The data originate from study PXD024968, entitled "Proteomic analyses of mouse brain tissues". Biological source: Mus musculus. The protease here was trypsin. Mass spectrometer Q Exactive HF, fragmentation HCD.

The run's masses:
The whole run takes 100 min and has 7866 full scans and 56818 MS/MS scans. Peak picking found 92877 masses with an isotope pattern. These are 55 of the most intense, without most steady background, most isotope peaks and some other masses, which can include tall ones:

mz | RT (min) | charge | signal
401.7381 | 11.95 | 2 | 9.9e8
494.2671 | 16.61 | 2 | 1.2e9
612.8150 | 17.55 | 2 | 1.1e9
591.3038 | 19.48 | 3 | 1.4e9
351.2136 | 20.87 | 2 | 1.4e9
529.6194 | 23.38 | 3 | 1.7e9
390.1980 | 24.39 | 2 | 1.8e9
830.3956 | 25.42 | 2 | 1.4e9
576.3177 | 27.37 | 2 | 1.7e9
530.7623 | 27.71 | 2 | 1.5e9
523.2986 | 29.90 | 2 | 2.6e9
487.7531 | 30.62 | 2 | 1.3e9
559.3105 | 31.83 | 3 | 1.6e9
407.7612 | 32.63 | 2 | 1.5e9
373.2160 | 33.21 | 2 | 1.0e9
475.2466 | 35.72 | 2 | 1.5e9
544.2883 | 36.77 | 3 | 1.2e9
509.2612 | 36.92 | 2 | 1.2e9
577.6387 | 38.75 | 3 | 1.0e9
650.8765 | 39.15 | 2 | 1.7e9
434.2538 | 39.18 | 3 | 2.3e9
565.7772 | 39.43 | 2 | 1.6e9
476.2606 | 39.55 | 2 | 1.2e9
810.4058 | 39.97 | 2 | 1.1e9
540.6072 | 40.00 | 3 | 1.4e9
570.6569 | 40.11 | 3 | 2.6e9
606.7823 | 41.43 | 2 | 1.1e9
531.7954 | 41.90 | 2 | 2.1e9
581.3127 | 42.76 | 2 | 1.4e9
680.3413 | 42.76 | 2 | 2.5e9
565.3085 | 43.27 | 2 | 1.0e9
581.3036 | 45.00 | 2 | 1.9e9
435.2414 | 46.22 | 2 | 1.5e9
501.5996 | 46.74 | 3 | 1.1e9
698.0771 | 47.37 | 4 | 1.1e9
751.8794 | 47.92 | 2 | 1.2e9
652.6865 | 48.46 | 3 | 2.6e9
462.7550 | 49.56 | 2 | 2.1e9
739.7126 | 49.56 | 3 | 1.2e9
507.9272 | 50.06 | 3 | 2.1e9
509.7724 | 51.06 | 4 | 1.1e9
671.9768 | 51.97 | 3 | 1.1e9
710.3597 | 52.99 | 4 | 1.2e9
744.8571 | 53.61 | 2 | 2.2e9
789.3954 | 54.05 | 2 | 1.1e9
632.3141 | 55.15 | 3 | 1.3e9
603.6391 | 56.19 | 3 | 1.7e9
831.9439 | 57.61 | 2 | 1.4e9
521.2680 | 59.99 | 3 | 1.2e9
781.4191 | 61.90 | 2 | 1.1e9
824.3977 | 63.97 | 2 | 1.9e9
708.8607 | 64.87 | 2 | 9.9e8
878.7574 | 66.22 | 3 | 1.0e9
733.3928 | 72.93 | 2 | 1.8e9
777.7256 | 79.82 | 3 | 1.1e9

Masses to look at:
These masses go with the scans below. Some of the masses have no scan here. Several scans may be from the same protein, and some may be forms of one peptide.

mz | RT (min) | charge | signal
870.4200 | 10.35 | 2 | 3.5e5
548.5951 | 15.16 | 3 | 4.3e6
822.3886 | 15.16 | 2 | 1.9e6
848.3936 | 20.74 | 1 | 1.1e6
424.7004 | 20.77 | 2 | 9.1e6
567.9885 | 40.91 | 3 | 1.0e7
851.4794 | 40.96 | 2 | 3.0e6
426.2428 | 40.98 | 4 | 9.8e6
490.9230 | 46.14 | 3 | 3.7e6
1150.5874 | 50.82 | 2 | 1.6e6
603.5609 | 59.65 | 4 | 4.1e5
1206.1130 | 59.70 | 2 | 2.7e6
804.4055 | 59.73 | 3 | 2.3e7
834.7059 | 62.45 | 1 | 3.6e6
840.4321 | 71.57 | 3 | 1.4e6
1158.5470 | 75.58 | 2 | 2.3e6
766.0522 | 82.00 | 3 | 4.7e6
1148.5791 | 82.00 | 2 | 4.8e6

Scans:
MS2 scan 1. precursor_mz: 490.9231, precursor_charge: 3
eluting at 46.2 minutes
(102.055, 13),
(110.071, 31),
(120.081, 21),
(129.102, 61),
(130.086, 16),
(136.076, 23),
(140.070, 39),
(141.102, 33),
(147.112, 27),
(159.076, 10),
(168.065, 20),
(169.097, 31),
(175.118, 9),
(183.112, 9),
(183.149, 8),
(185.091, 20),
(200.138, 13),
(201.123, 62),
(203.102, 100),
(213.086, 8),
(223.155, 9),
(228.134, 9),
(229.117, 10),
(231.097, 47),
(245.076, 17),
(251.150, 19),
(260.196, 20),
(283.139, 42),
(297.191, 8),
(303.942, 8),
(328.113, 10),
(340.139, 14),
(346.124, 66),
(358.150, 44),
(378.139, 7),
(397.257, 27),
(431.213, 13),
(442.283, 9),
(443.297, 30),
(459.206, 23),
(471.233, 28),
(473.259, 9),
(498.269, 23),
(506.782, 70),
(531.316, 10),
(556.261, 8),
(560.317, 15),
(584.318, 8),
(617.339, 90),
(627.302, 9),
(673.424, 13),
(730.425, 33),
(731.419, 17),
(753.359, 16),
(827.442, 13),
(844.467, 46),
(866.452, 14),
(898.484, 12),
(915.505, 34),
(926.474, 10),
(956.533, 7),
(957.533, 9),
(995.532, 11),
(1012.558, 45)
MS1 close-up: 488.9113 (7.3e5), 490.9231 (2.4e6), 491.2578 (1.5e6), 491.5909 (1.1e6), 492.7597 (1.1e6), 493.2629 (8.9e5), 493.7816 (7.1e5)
Candidate sequences:
- TEDLPANLGYHLK - 0.99
Source protein: AMP deaminase 1 (Ampd1, Q3V1D3)
Interpreted peaks:
m/z 102.055: immonium E
m/z 110.071: immonium H
m/z 129.102: y1-H2O
m/z 130.086: y1-NH3
m/z 136.076: immonium Y
m/z 141.102: PA-CO internal
m/z 147.112: y1
m/z 169.097: PA internal
m/z 200.138: NL-CO internal
m/z 201.123: DL-CO internal
m/z 203.102: a2
m/z 213.086: b2-H2O
m/z 223.155: HL-CO internal
m/z 228.134: NL internal
m/z 229.117: DL internal
m/z 231.097: b2
m/z 245.076: ED internal
m/z 251.150: HL internal
m/z 260.196: y2
m/z 283.139: PAN internal
m/z 328.113: b3-H2O
m/z 346.124: b3
m/z 358.150: GYH internal
m/z 397.257: y3
m/z 431.213: a4
m/z 459.206: b4
m/z 471.233: LGYH internal
m/z 498.269: y9-NH3 2+
m/z 506.782: y9 2+
m/z 556.261: b5
m/z 560.317: y4
m/z 617.339: y5
m/z 627.302: b6
m/z 730.425: y6
m/z 827.442: y7-NH3
m/z 844.467: y7
m/z 898.484: y8-NH3
m/z 915.505: y8
m/z 995.532: y9-NH3
m/z 1012.558: y9

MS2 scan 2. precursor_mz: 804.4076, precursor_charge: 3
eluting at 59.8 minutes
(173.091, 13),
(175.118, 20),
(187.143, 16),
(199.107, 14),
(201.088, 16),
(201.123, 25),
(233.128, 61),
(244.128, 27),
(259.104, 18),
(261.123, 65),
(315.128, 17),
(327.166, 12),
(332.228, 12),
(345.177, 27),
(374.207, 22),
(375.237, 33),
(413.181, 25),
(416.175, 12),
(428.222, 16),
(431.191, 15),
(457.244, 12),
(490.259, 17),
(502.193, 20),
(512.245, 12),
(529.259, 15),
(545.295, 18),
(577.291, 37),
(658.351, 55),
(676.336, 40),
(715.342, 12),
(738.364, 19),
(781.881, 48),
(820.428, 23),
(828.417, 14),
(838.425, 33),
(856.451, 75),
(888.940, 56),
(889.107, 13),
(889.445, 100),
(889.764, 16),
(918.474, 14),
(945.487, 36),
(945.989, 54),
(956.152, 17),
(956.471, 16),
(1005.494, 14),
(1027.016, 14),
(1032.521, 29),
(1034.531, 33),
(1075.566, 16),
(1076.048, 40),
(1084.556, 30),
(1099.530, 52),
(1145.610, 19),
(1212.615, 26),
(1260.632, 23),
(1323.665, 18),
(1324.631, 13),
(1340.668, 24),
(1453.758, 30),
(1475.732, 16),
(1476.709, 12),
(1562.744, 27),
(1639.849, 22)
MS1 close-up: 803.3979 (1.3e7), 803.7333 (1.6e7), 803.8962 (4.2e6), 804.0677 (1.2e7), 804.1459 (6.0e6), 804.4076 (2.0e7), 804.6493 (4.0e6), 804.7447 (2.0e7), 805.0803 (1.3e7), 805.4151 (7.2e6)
Candidate sequences:
- SGVTGEQIWLQINEPTPNDKGK - 0.90
Source protein: Myomesin-1 (Myom1, Q62234)
Interpreted peaks:
m/z 244.128: b3
m/z 315.128: GEQ internal
m/z 327.166: b4-H2O
m/z 332.228: y3
m/z 345.177: b4
m/z 416.175: TGEQ internal
m/z 512.245: PNDKG internal
m/z 658.351: y6
m/z 820.428: y14 2+
m/z 838.425: y8-H2O
m/z 856.451: y8
m/z 1075.566: y19-H2O 2+
m/z 1076.048: y19-NH3 2+
m/z 1084.556: y19 2+
m/z 1099.530: y10
m/z 1212.615: y11
m/z 1323.665: y12-NH3
m/z 1340.668: y12
m/z 1453.758: y13
m/z 1639.849: y14

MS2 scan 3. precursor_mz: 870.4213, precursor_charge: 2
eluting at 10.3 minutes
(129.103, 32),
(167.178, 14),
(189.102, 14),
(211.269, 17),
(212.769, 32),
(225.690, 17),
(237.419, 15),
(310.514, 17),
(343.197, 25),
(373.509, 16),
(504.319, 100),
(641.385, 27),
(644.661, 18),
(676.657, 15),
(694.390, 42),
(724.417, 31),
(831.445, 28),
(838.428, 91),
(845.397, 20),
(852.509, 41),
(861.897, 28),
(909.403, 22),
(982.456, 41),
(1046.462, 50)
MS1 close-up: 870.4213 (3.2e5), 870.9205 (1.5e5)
Candidate sequences:
- KVDTHIHAAAC[Carbamidomethyl]M[Oxidation]NQK - 0.60
Source protein: AMP deaminase 1 (Ampd1, Q3V1D3) (or a close relative), if the peptide is right
Interpreted peaks:
m/z 129.103: y1-H2O
m/z 343.197: b3
m/z 694.390: b6
m/z 831.445: b7
m/z 838.428: precursor-CH4SO 2+
m/z 845.397: y8-CH4SO
m/z 861.897: precursor-NH3 2+
m/z 909.403: y8
m/z 982.456: y9-CH4SO
m/z 1046.462: y9

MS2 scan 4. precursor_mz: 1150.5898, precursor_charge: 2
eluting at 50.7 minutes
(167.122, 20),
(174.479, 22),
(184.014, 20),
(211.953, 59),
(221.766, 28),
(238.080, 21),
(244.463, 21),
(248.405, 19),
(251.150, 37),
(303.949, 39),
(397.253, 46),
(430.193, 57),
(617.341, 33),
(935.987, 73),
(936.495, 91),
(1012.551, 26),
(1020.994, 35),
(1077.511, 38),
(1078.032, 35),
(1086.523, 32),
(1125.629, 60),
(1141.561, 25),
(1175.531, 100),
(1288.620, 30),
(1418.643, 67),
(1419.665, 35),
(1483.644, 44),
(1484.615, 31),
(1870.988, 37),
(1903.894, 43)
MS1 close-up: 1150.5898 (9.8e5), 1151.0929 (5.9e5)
Compared with scan 1, this peptide measures about 829.42 Da heavier. Shared peaks include scan 1's y3, y5 and y9. Shifted by that mass: scan 1's b3 to 1175.531 (b10 here), b4 to 1288.620 (b11 here).
Candidate sequences:
- KGEDPFRTEDLPANLGYHLK - 0.90
Source protein: AMP deaminase 1 (Ampd1, Q3V1D3)
Interpreted peaks:
m/z 251.150: HL internal
m/z 397.253: y3
m/z 430.193: b4
m/z 617.341: y5
m/z 935.987: y16 2+
m/z 936.495: y16 2+ isotope
m/z 1012.551: y9
m/z 1020.994: b18 2+
m/z 1078.032: y19-NH3 2+
m/z 1086.523: y19 2+
m/z 1125.629: y10
m/z 1141.561: precursor-H2O 2+
m/z 1175.531: b10
m/z 1288.620: b11
m/z 1870.988: y16
m/z 1903.894: b17

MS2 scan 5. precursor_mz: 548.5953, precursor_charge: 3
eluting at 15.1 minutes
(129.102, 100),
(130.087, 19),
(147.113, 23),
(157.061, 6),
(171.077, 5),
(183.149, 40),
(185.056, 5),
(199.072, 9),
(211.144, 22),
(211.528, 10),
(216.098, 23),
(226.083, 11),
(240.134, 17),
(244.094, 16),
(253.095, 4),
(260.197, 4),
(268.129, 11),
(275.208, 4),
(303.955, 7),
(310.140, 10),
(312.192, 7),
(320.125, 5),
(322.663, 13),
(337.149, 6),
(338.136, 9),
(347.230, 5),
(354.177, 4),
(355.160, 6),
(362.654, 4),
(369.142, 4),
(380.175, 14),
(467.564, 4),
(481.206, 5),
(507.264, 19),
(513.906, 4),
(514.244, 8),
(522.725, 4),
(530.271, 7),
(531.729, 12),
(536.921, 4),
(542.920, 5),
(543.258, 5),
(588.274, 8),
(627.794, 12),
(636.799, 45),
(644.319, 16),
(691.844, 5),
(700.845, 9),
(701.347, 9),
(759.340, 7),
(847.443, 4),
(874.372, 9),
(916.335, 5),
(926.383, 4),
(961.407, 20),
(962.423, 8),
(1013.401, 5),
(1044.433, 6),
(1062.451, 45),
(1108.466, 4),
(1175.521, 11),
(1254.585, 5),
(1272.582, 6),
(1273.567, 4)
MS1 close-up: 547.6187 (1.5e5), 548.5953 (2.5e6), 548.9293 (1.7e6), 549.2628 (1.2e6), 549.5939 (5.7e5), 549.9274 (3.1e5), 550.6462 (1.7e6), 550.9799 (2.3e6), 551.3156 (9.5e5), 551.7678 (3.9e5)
Candidate sequences:
- NEKPLTSDDHC[Carbamidomethyl]SLK - 0.99
Source protein: Myomesin-1 (Myom1, Q62234)
Interpreted peaks:
m/z 129.102: y1-H2O
m/z 130.087: y1-NH3
m/z 147.113: y1
m/z 183.149: PL-CO internal
m/z 211.144: PL internal
m/z 216.098: a2
m/z 226.083: b2-H2O
m/z 244.094: b2
m/z 253.095: DH internal
m/z 260.197: y2
m/z 312.192: PLT internal
m/z 322.663: y5 2+
m/z 347.230: y3
m/z 354.177: b3-H2O
m/z 355.160: b3-NH3
m/z 380.175: y6 2+
m/z 467.564: y12 3+
m/z 481.206: y8 2+
m/z 507.264: y4
m/z 522.725: y9-H2O 2+
m/z 531.729: y9 2+
m/z 542.920: precursor-NH3 3+
m/z 543.258: precursor-NH3 3+ isotope
m/z 588.274: y10 2+
m/z 627.794: y11-H2O 2+
m/z 636.799: y11 2+
m/z 644.319: y5
m/z 691.844: y12-H2O 2+
m/z 700.845: y12 2+
m/z 701.347: y12 2+ isotope
m/z 759.340: y6
m/z 874.372: y7
m/z 961.407: y8
m/z 1044.433: y9-H2O
m/z 1062.451: y9
m/z 1254.585: y11-H2O
m/z 1272.582: y11

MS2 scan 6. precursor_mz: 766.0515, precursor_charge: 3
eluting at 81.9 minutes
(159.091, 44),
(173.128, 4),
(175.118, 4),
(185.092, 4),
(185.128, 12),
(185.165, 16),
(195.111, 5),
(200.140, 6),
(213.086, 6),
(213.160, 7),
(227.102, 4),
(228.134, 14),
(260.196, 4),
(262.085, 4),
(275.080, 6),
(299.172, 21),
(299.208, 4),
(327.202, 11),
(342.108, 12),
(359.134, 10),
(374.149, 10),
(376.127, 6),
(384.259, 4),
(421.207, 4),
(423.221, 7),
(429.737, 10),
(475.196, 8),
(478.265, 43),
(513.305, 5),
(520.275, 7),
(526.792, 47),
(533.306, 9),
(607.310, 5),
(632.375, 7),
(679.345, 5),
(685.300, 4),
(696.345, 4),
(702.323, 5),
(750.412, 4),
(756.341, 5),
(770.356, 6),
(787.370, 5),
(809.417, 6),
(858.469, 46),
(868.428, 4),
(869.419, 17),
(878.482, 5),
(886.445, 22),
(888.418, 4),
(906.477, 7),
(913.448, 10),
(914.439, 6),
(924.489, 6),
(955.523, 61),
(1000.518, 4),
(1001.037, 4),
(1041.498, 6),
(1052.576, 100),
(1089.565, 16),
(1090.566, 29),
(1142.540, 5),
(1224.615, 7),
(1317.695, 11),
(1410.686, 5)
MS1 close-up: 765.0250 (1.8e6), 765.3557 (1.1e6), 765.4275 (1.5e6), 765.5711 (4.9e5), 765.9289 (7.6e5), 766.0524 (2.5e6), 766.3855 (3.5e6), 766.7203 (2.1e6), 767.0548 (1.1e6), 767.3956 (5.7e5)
Candidate sequences:
- ALNLTC[Carbamidomethyl]NVWGDPPPEVSWLK - 0.99
Source protein: Myomesin-1 (Myom1, Q62234)
Interpreted peaks:
m/z 159.091: immonium W
m/z 185.092: DP-CO internal
m/z 185.128: b2
m/z 195.111: PP internal
m/z 200.140: LN-CO internal
m/z 213.086: DP internal
m/z 227.102: PE internal
m/z 228.134: LN internal
m/z 260.196: y2
m/z 262.085: TC[Carbamidomethyl] internal
m/z 275.080: C[Carbamidomethyl]N internal
m/z 299.172: b3
m/z 359.134: WGD internal
m/z 374.149: C[Carbamidomethyl]NV internal
m/z 376.127: TC[Carbamidomethyl]N internal
m/z 421.207: PPPE internal
m/z 423.221: PPEV internal
m/z 429.737: y7 2+
m/z 475.196: TC[Carbamidomethyl]NV internal
m/z 478.265: y8 2+
m/z 513.305: b5
m/z 520.275: PPPEV internal
m/z 526.792: y9 2+
m/z 533.306: y4
m/z 607.310: PPPEVS internal
m/z 632.375: y5
m/z 770.356: b7-NH3
m/z 787.370: b7
m/z 858.469: y7
m/z 868.428: b8-H2O
m/z 869.419: b8-NH3
m/z 886.445: b8
m/z 955.523: y8
m/z 1052.576: y9
m/z 1224.615: y11

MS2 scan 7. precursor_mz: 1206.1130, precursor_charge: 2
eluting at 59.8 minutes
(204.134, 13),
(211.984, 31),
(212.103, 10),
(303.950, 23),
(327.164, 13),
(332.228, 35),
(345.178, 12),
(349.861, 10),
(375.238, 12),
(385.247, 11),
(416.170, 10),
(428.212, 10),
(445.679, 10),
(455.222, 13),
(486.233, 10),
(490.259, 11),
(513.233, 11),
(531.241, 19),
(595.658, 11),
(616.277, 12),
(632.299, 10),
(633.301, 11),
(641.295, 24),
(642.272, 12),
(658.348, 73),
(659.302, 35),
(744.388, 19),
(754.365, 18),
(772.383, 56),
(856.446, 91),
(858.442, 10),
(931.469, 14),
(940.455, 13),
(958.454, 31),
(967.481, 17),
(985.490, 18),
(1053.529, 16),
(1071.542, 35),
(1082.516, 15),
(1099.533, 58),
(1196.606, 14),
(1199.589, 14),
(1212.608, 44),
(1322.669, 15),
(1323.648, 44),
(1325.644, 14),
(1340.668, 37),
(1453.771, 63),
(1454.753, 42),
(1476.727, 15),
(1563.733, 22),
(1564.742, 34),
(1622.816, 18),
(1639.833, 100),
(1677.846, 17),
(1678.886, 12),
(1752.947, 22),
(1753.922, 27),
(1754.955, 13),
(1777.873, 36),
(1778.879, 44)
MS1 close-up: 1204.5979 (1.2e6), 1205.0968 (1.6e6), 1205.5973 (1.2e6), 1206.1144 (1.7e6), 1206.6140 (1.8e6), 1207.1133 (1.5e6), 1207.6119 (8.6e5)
Same neutral mass as scan 2, in a different charge state and at about the same time. The peaks in common include that scan's y3, y6, y8, y10, y11, y12, y13 and y14.
Candidate sequences:
- SGVTGEQIWLQINEPTPNDKGK - 0.99
Source protein: Myomesin-1 (Myom1, Q62234)
Interpreted peaks:
m/z 204.134: y2
m/z 212.103: PN internal
m/z 327.164: b4-H2O
m/z 332.228: y3
m/z 345.178: b4
m/z 428.212: GEQI internal
m/z 455.222: PNDK internal
m/z 513.233: b6-H2O
m/z 531.241: b6
m/z 641.295: b7-H2O
m/z 642.272: b7-NH3
m/z 658.348: y6
m/z 659.302: b7
m/z 744.388: a8
m/z 754.365: b8-H2O
m/z 772.383: b8
m/z 856.446: y8
m/z 940.455: b9-H2O
m/z 958.454: b9
m/z 967.481: y9-H2O
m/z 985.490: y9
m/z 1053.529: b10-H2O
m/z 1071.542: b10
m/z 1082.516: y10-NH3
m/z 1099.533: y10
m/z 1199.589: b11
m/z 1212.608: y11
m/z 1322.669: y12-H2O
m/z 1323.648: y12-NH3
m/z 1340.668: y12
m/z 1453.771: y13
m/z 1622.816: y14-NH3
m/z 1639.833: y14
m/z 1752.947: y15

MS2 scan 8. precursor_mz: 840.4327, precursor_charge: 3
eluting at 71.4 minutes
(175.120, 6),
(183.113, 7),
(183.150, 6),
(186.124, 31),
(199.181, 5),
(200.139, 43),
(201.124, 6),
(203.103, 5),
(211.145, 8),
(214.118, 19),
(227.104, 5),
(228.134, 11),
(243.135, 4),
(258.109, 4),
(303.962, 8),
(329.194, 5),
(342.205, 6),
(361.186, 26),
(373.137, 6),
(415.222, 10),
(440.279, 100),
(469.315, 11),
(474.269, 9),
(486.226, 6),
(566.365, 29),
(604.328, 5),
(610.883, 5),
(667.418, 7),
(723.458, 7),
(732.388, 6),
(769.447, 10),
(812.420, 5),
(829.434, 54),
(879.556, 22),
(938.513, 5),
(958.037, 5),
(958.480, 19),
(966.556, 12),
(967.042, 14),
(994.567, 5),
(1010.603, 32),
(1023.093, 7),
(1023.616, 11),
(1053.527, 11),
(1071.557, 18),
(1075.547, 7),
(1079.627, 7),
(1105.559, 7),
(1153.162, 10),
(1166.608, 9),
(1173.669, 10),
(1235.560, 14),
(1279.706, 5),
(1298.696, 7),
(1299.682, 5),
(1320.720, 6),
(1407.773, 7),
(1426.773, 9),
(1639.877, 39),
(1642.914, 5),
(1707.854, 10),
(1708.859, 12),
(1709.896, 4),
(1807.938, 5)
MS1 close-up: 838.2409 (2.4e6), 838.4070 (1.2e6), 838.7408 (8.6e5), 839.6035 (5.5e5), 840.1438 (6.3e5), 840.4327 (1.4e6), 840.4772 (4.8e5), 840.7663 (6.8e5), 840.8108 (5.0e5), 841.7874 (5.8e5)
Candidate sequences:
- NIDGEALVGNESFYPVFTPPPKK - 0.90
Source protein: AMP deaminase 1 (Ampd1, Q3V1D3)
Interpreted peaks:
m/z 200.139: a2
m/z 228.134: b2
m/z 258.109: GEA internal
m/z 373.137: DGEA internal
m/z 469.315: y4
m/z 566.365: y5
m/z 667.418: y6
m/z 812.420: b8
m/z 1010.603: y9
m/z 1173.669: y10
m/z 1320.720: y11
m/z 1407.773: y12
m/z 1707.854: y15
m/z 1708.859: y15 isotope
Probably co-isolated: NVFIIGATNRPDIIDPAILRPGR, 3+, precursor 840.15. Ions: y1 175.120, b2 214.118, y3 329.194, b3 361.186, b4 474.269, y8 879.556, b15 1639.877

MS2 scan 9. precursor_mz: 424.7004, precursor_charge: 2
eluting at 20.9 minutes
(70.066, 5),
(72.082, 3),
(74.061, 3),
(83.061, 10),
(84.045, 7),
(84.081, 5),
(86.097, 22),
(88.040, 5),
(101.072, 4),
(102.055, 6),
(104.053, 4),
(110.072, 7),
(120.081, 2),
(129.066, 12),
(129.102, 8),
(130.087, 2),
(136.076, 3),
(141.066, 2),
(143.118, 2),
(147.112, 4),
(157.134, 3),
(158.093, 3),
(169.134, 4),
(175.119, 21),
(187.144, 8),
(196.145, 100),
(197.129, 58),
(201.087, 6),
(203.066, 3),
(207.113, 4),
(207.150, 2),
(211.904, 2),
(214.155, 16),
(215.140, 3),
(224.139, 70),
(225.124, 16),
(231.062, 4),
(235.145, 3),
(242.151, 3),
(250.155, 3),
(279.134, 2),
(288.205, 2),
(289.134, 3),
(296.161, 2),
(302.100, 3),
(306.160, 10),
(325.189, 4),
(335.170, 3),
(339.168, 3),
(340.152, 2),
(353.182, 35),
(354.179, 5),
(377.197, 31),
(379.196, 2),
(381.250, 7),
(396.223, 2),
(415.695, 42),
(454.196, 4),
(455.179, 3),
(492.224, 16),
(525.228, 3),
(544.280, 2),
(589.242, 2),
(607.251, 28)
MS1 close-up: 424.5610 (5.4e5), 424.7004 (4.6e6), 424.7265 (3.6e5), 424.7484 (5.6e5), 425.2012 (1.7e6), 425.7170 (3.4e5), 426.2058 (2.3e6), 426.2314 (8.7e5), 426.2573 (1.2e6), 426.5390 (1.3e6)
Candidate sequences:
- QIDDAMR - 0.99
Source protein: AMP deaminase 1 (Ampd1, Q3V1D3)
Interpreted peaks:
m/z 84.045: immonium Q-NH3
m/z 86.097: immonium L/I
m/z 88.040: immonium D
m/z 101.072: a1
m/z 104.053: immonium M
m/z 158.093: y1-NH3
m/z 175.119: y1
m/z 203.066: DD-CO internal
m/z 214.155: a2
m/z 224.139: b2-H2O
m/z 225.124: b2-NH3
m/z 231.062: DD internal
m/z 242.151: b2
m/z 289.134: y2-NH3
m/z 302.100: DDA internal
m/z 306.160: y2
m/z 339.168: b3-H2O
m/z 340.152: b3-NH3
m/z 377.197: y3
m/z 415.695: precursor-H2O 2+
m/z 454.196: b4-H2O
m/z 455.179: b4-NH3
m/z 492.224: y4
m/z 525.228: b5-H2O
m/z 589.242: y5-H2O
m/z 607.251: y5

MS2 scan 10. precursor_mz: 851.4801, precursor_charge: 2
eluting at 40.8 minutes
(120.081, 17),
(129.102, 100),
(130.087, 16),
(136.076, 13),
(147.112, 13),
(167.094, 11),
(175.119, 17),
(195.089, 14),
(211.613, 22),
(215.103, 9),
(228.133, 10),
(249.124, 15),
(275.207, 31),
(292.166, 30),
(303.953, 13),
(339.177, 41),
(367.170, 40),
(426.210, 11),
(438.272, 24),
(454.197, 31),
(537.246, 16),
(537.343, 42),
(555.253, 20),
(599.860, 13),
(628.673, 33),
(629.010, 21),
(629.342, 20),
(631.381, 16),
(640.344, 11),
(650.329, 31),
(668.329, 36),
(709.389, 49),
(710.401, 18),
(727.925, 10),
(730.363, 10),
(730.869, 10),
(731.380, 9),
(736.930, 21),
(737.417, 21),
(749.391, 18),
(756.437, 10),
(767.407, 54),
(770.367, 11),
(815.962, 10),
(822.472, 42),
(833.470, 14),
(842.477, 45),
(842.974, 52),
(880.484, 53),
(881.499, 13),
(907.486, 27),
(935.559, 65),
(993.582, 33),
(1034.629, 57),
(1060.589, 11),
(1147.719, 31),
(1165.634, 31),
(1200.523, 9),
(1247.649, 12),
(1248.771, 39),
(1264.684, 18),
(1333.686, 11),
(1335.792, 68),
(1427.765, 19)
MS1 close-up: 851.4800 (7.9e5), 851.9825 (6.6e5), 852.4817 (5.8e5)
Candidate sequences:
- ATGHSTLVLIGDVYKK - 0.99
Source protein: Myomesin-1 (Myom1, Q62234)
Interpreted peaks:
m/z 129.102: y1-H2O
m/z 130.087: y1-NH3
m/z 136.076: immonium Y
m/z 147.112: y1
m/z 167.094: GH-CO internal
m/z 195.089: GH internal
m/z 215.103: DV internal
m/z 275.207: y2
m/z 292.166: YK internal
m/z 339.177: a4
m/z 367.170: b4
m/z 426.210: a5
m/z 438.272: y3
m/z 454.197: b5
m/z 537.246: b6-H2O
m/z 537.343: y4
m/z 555.253: b6
m/z 640.344: a7
m/z 650.329: b7-H2O
m/z 668.329: b7
m/z 709.389: y6
m/z 727.925: y13-H2O 2+
m/z 736.930: y13 2+
m/z 749.391: b8-H2O
m/z 756.437: y14-H2O 2+
m/z 767.407: b8
m/z 815.962: y15 2+
m/z 822.472: y7
m/z 842.477: precursor-H2O 2+
m/z 842.974: precursor-NH3 2+
m/z 880.484: b9
m/z 935.559: y8
m/z 993.582: b10
m/z 1034.629: y9
m/z 1147.719: y10
m/z 1165.634: b12
m/z 1248.771: y11
m/z 1264.684: b13
m/z 1335.792: y12
m/z 1427.765: b14

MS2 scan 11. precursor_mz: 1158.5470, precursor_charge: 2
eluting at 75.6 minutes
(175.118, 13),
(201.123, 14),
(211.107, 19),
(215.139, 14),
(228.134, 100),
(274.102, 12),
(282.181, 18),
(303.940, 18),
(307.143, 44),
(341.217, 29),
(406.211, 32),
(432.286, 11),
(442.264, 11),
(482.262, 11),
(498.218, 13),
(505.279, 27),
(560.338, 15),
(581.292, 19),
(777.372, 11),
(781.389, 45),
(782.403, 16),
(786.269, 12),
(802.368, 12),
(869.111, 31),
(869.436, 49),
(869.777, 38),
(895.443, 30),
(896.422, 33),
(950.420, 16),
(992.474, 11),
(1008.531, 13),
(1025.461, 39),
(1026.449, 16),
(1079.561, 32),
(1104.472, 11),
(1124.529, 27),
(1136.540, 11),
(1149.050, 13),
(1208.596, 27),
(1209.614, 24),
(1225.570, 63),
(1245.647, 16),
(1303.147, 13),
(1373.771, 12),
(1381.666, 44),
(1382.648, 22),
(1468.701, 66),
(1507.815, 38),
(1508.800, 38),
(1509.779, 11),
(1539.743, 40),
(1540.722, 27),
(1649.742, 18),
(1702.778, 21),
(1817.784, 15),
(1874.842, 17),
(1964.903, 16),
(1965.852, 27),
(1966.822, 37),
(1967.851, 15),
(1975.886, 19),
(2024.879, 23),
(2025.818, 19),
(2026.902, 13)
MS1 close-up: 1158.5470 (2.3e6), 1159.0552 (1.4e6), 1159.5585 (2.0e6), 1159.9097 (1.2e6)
Candidate sequences:
- VQITGDYASGVTVEDFEVVC[Carbamidomethyl]K - 0.90
Source protein: AMP deaminase 1 (Ampd1, Q3V1D3)
Interpreted peaks:
m/z 201.123: VT internal
m/z 211.107: b2-NH3
m/z 215.139: IT internal
m/z 228.134: b2
m/z 274.102: TGD internal
m/z 307.143: y2
m/z 341.217: b3
m/z 406.211: y3
m/z 442.264: b4
m/z 482.262: b5-NH3
m/z 505.279: y4
m/z 777.372: b7
m/z 781.389: y6
m/z 896.422: y7
m/z 992.474: b10
m/z 1025.461: y8
m/z 1124.529: y9
m/z 1225.570: y10
m/z 1381.666: y12
m/z 1468.701: y13
m/z 1539.743: y14
m/z 1702.778: y15
m/z 1874.842: y17
m/z 1975.886: y18

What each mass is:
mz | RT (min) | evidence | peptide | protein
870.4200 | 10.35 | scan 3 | KVDTHIHAAAC[Carbamidomethyl]M[Oxidation]NQK (uncertain) | Ampd1 (or a close relative), if the peptide is right
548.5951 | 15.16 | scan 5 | NEKPLTSDDHC[Carbamidomethyl]SLK | Myom1
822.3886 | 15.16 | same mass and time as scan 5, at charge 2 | NEKPLTSDDHC[Carbamidomethyl]SLK | Myom1
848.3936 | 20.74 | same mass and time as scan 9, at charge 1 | QIDDAMR | Ampd1
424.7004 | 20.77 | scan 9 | QIDDAMR | Ampd1
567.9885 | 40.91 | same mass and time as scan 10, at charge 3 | ATGHSTLVLIGDVYKK | Myom1
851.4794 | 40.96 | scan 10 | ATGHSTLVLIGDVYKK | Myom1
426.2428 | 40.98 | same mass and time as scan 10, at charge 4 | ATGHSTLVLIGDVYKK | Myom1
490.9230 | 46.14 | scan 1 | TEDLPANLGYHLK | Ampd1
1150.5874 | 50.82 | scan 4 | KGEDPFRTEDLPANLGYHLK | Ampd1
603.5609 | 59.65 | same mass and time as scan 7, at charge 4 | SGVTGEQIWLQINEPTPNDKGK | Myom1
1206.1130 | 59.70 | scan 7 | SGVTGEQIWLQINEPTPNDKGK | Myom1
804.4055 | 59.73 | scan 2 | SGVTGEQIWLQINEPTPNDKGK | Myom1
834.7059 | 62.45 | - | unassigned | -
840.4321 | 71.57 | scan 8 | NIDGEALVGNESFYPVFTPPPKK | Ampd1
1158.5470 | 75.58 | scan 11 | VQITGDYASGVTVEDFEVVC[Carbamidomethyl]K | Ampd1
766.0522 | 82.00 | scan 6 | ALNLTC[Carbamidomethyl]NVWGDPPPEVSWLK | Myom1
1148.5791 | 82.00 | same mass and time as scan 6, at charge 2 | ALNLTC[Carbamidomethyl]NVWGDPPPEVSWLK | Myom1

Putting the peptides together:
- Scans 1, 4, 8, 9 and 11: 5 peptides of AMP deaminase 1 (Ampd1, Q3V1D3). These scans cover residues 12-18, 116-136 and 166-207 of its 745 residues. Scan 3 may belong here too.
- Scans 2, 5, 6, 7 and 10: 4 peptides of Myomesin-1 (Myom1, Q62234). These scans cover residues 1307-1322, 1489-1510 and 1571-1604 of its 1667 residues.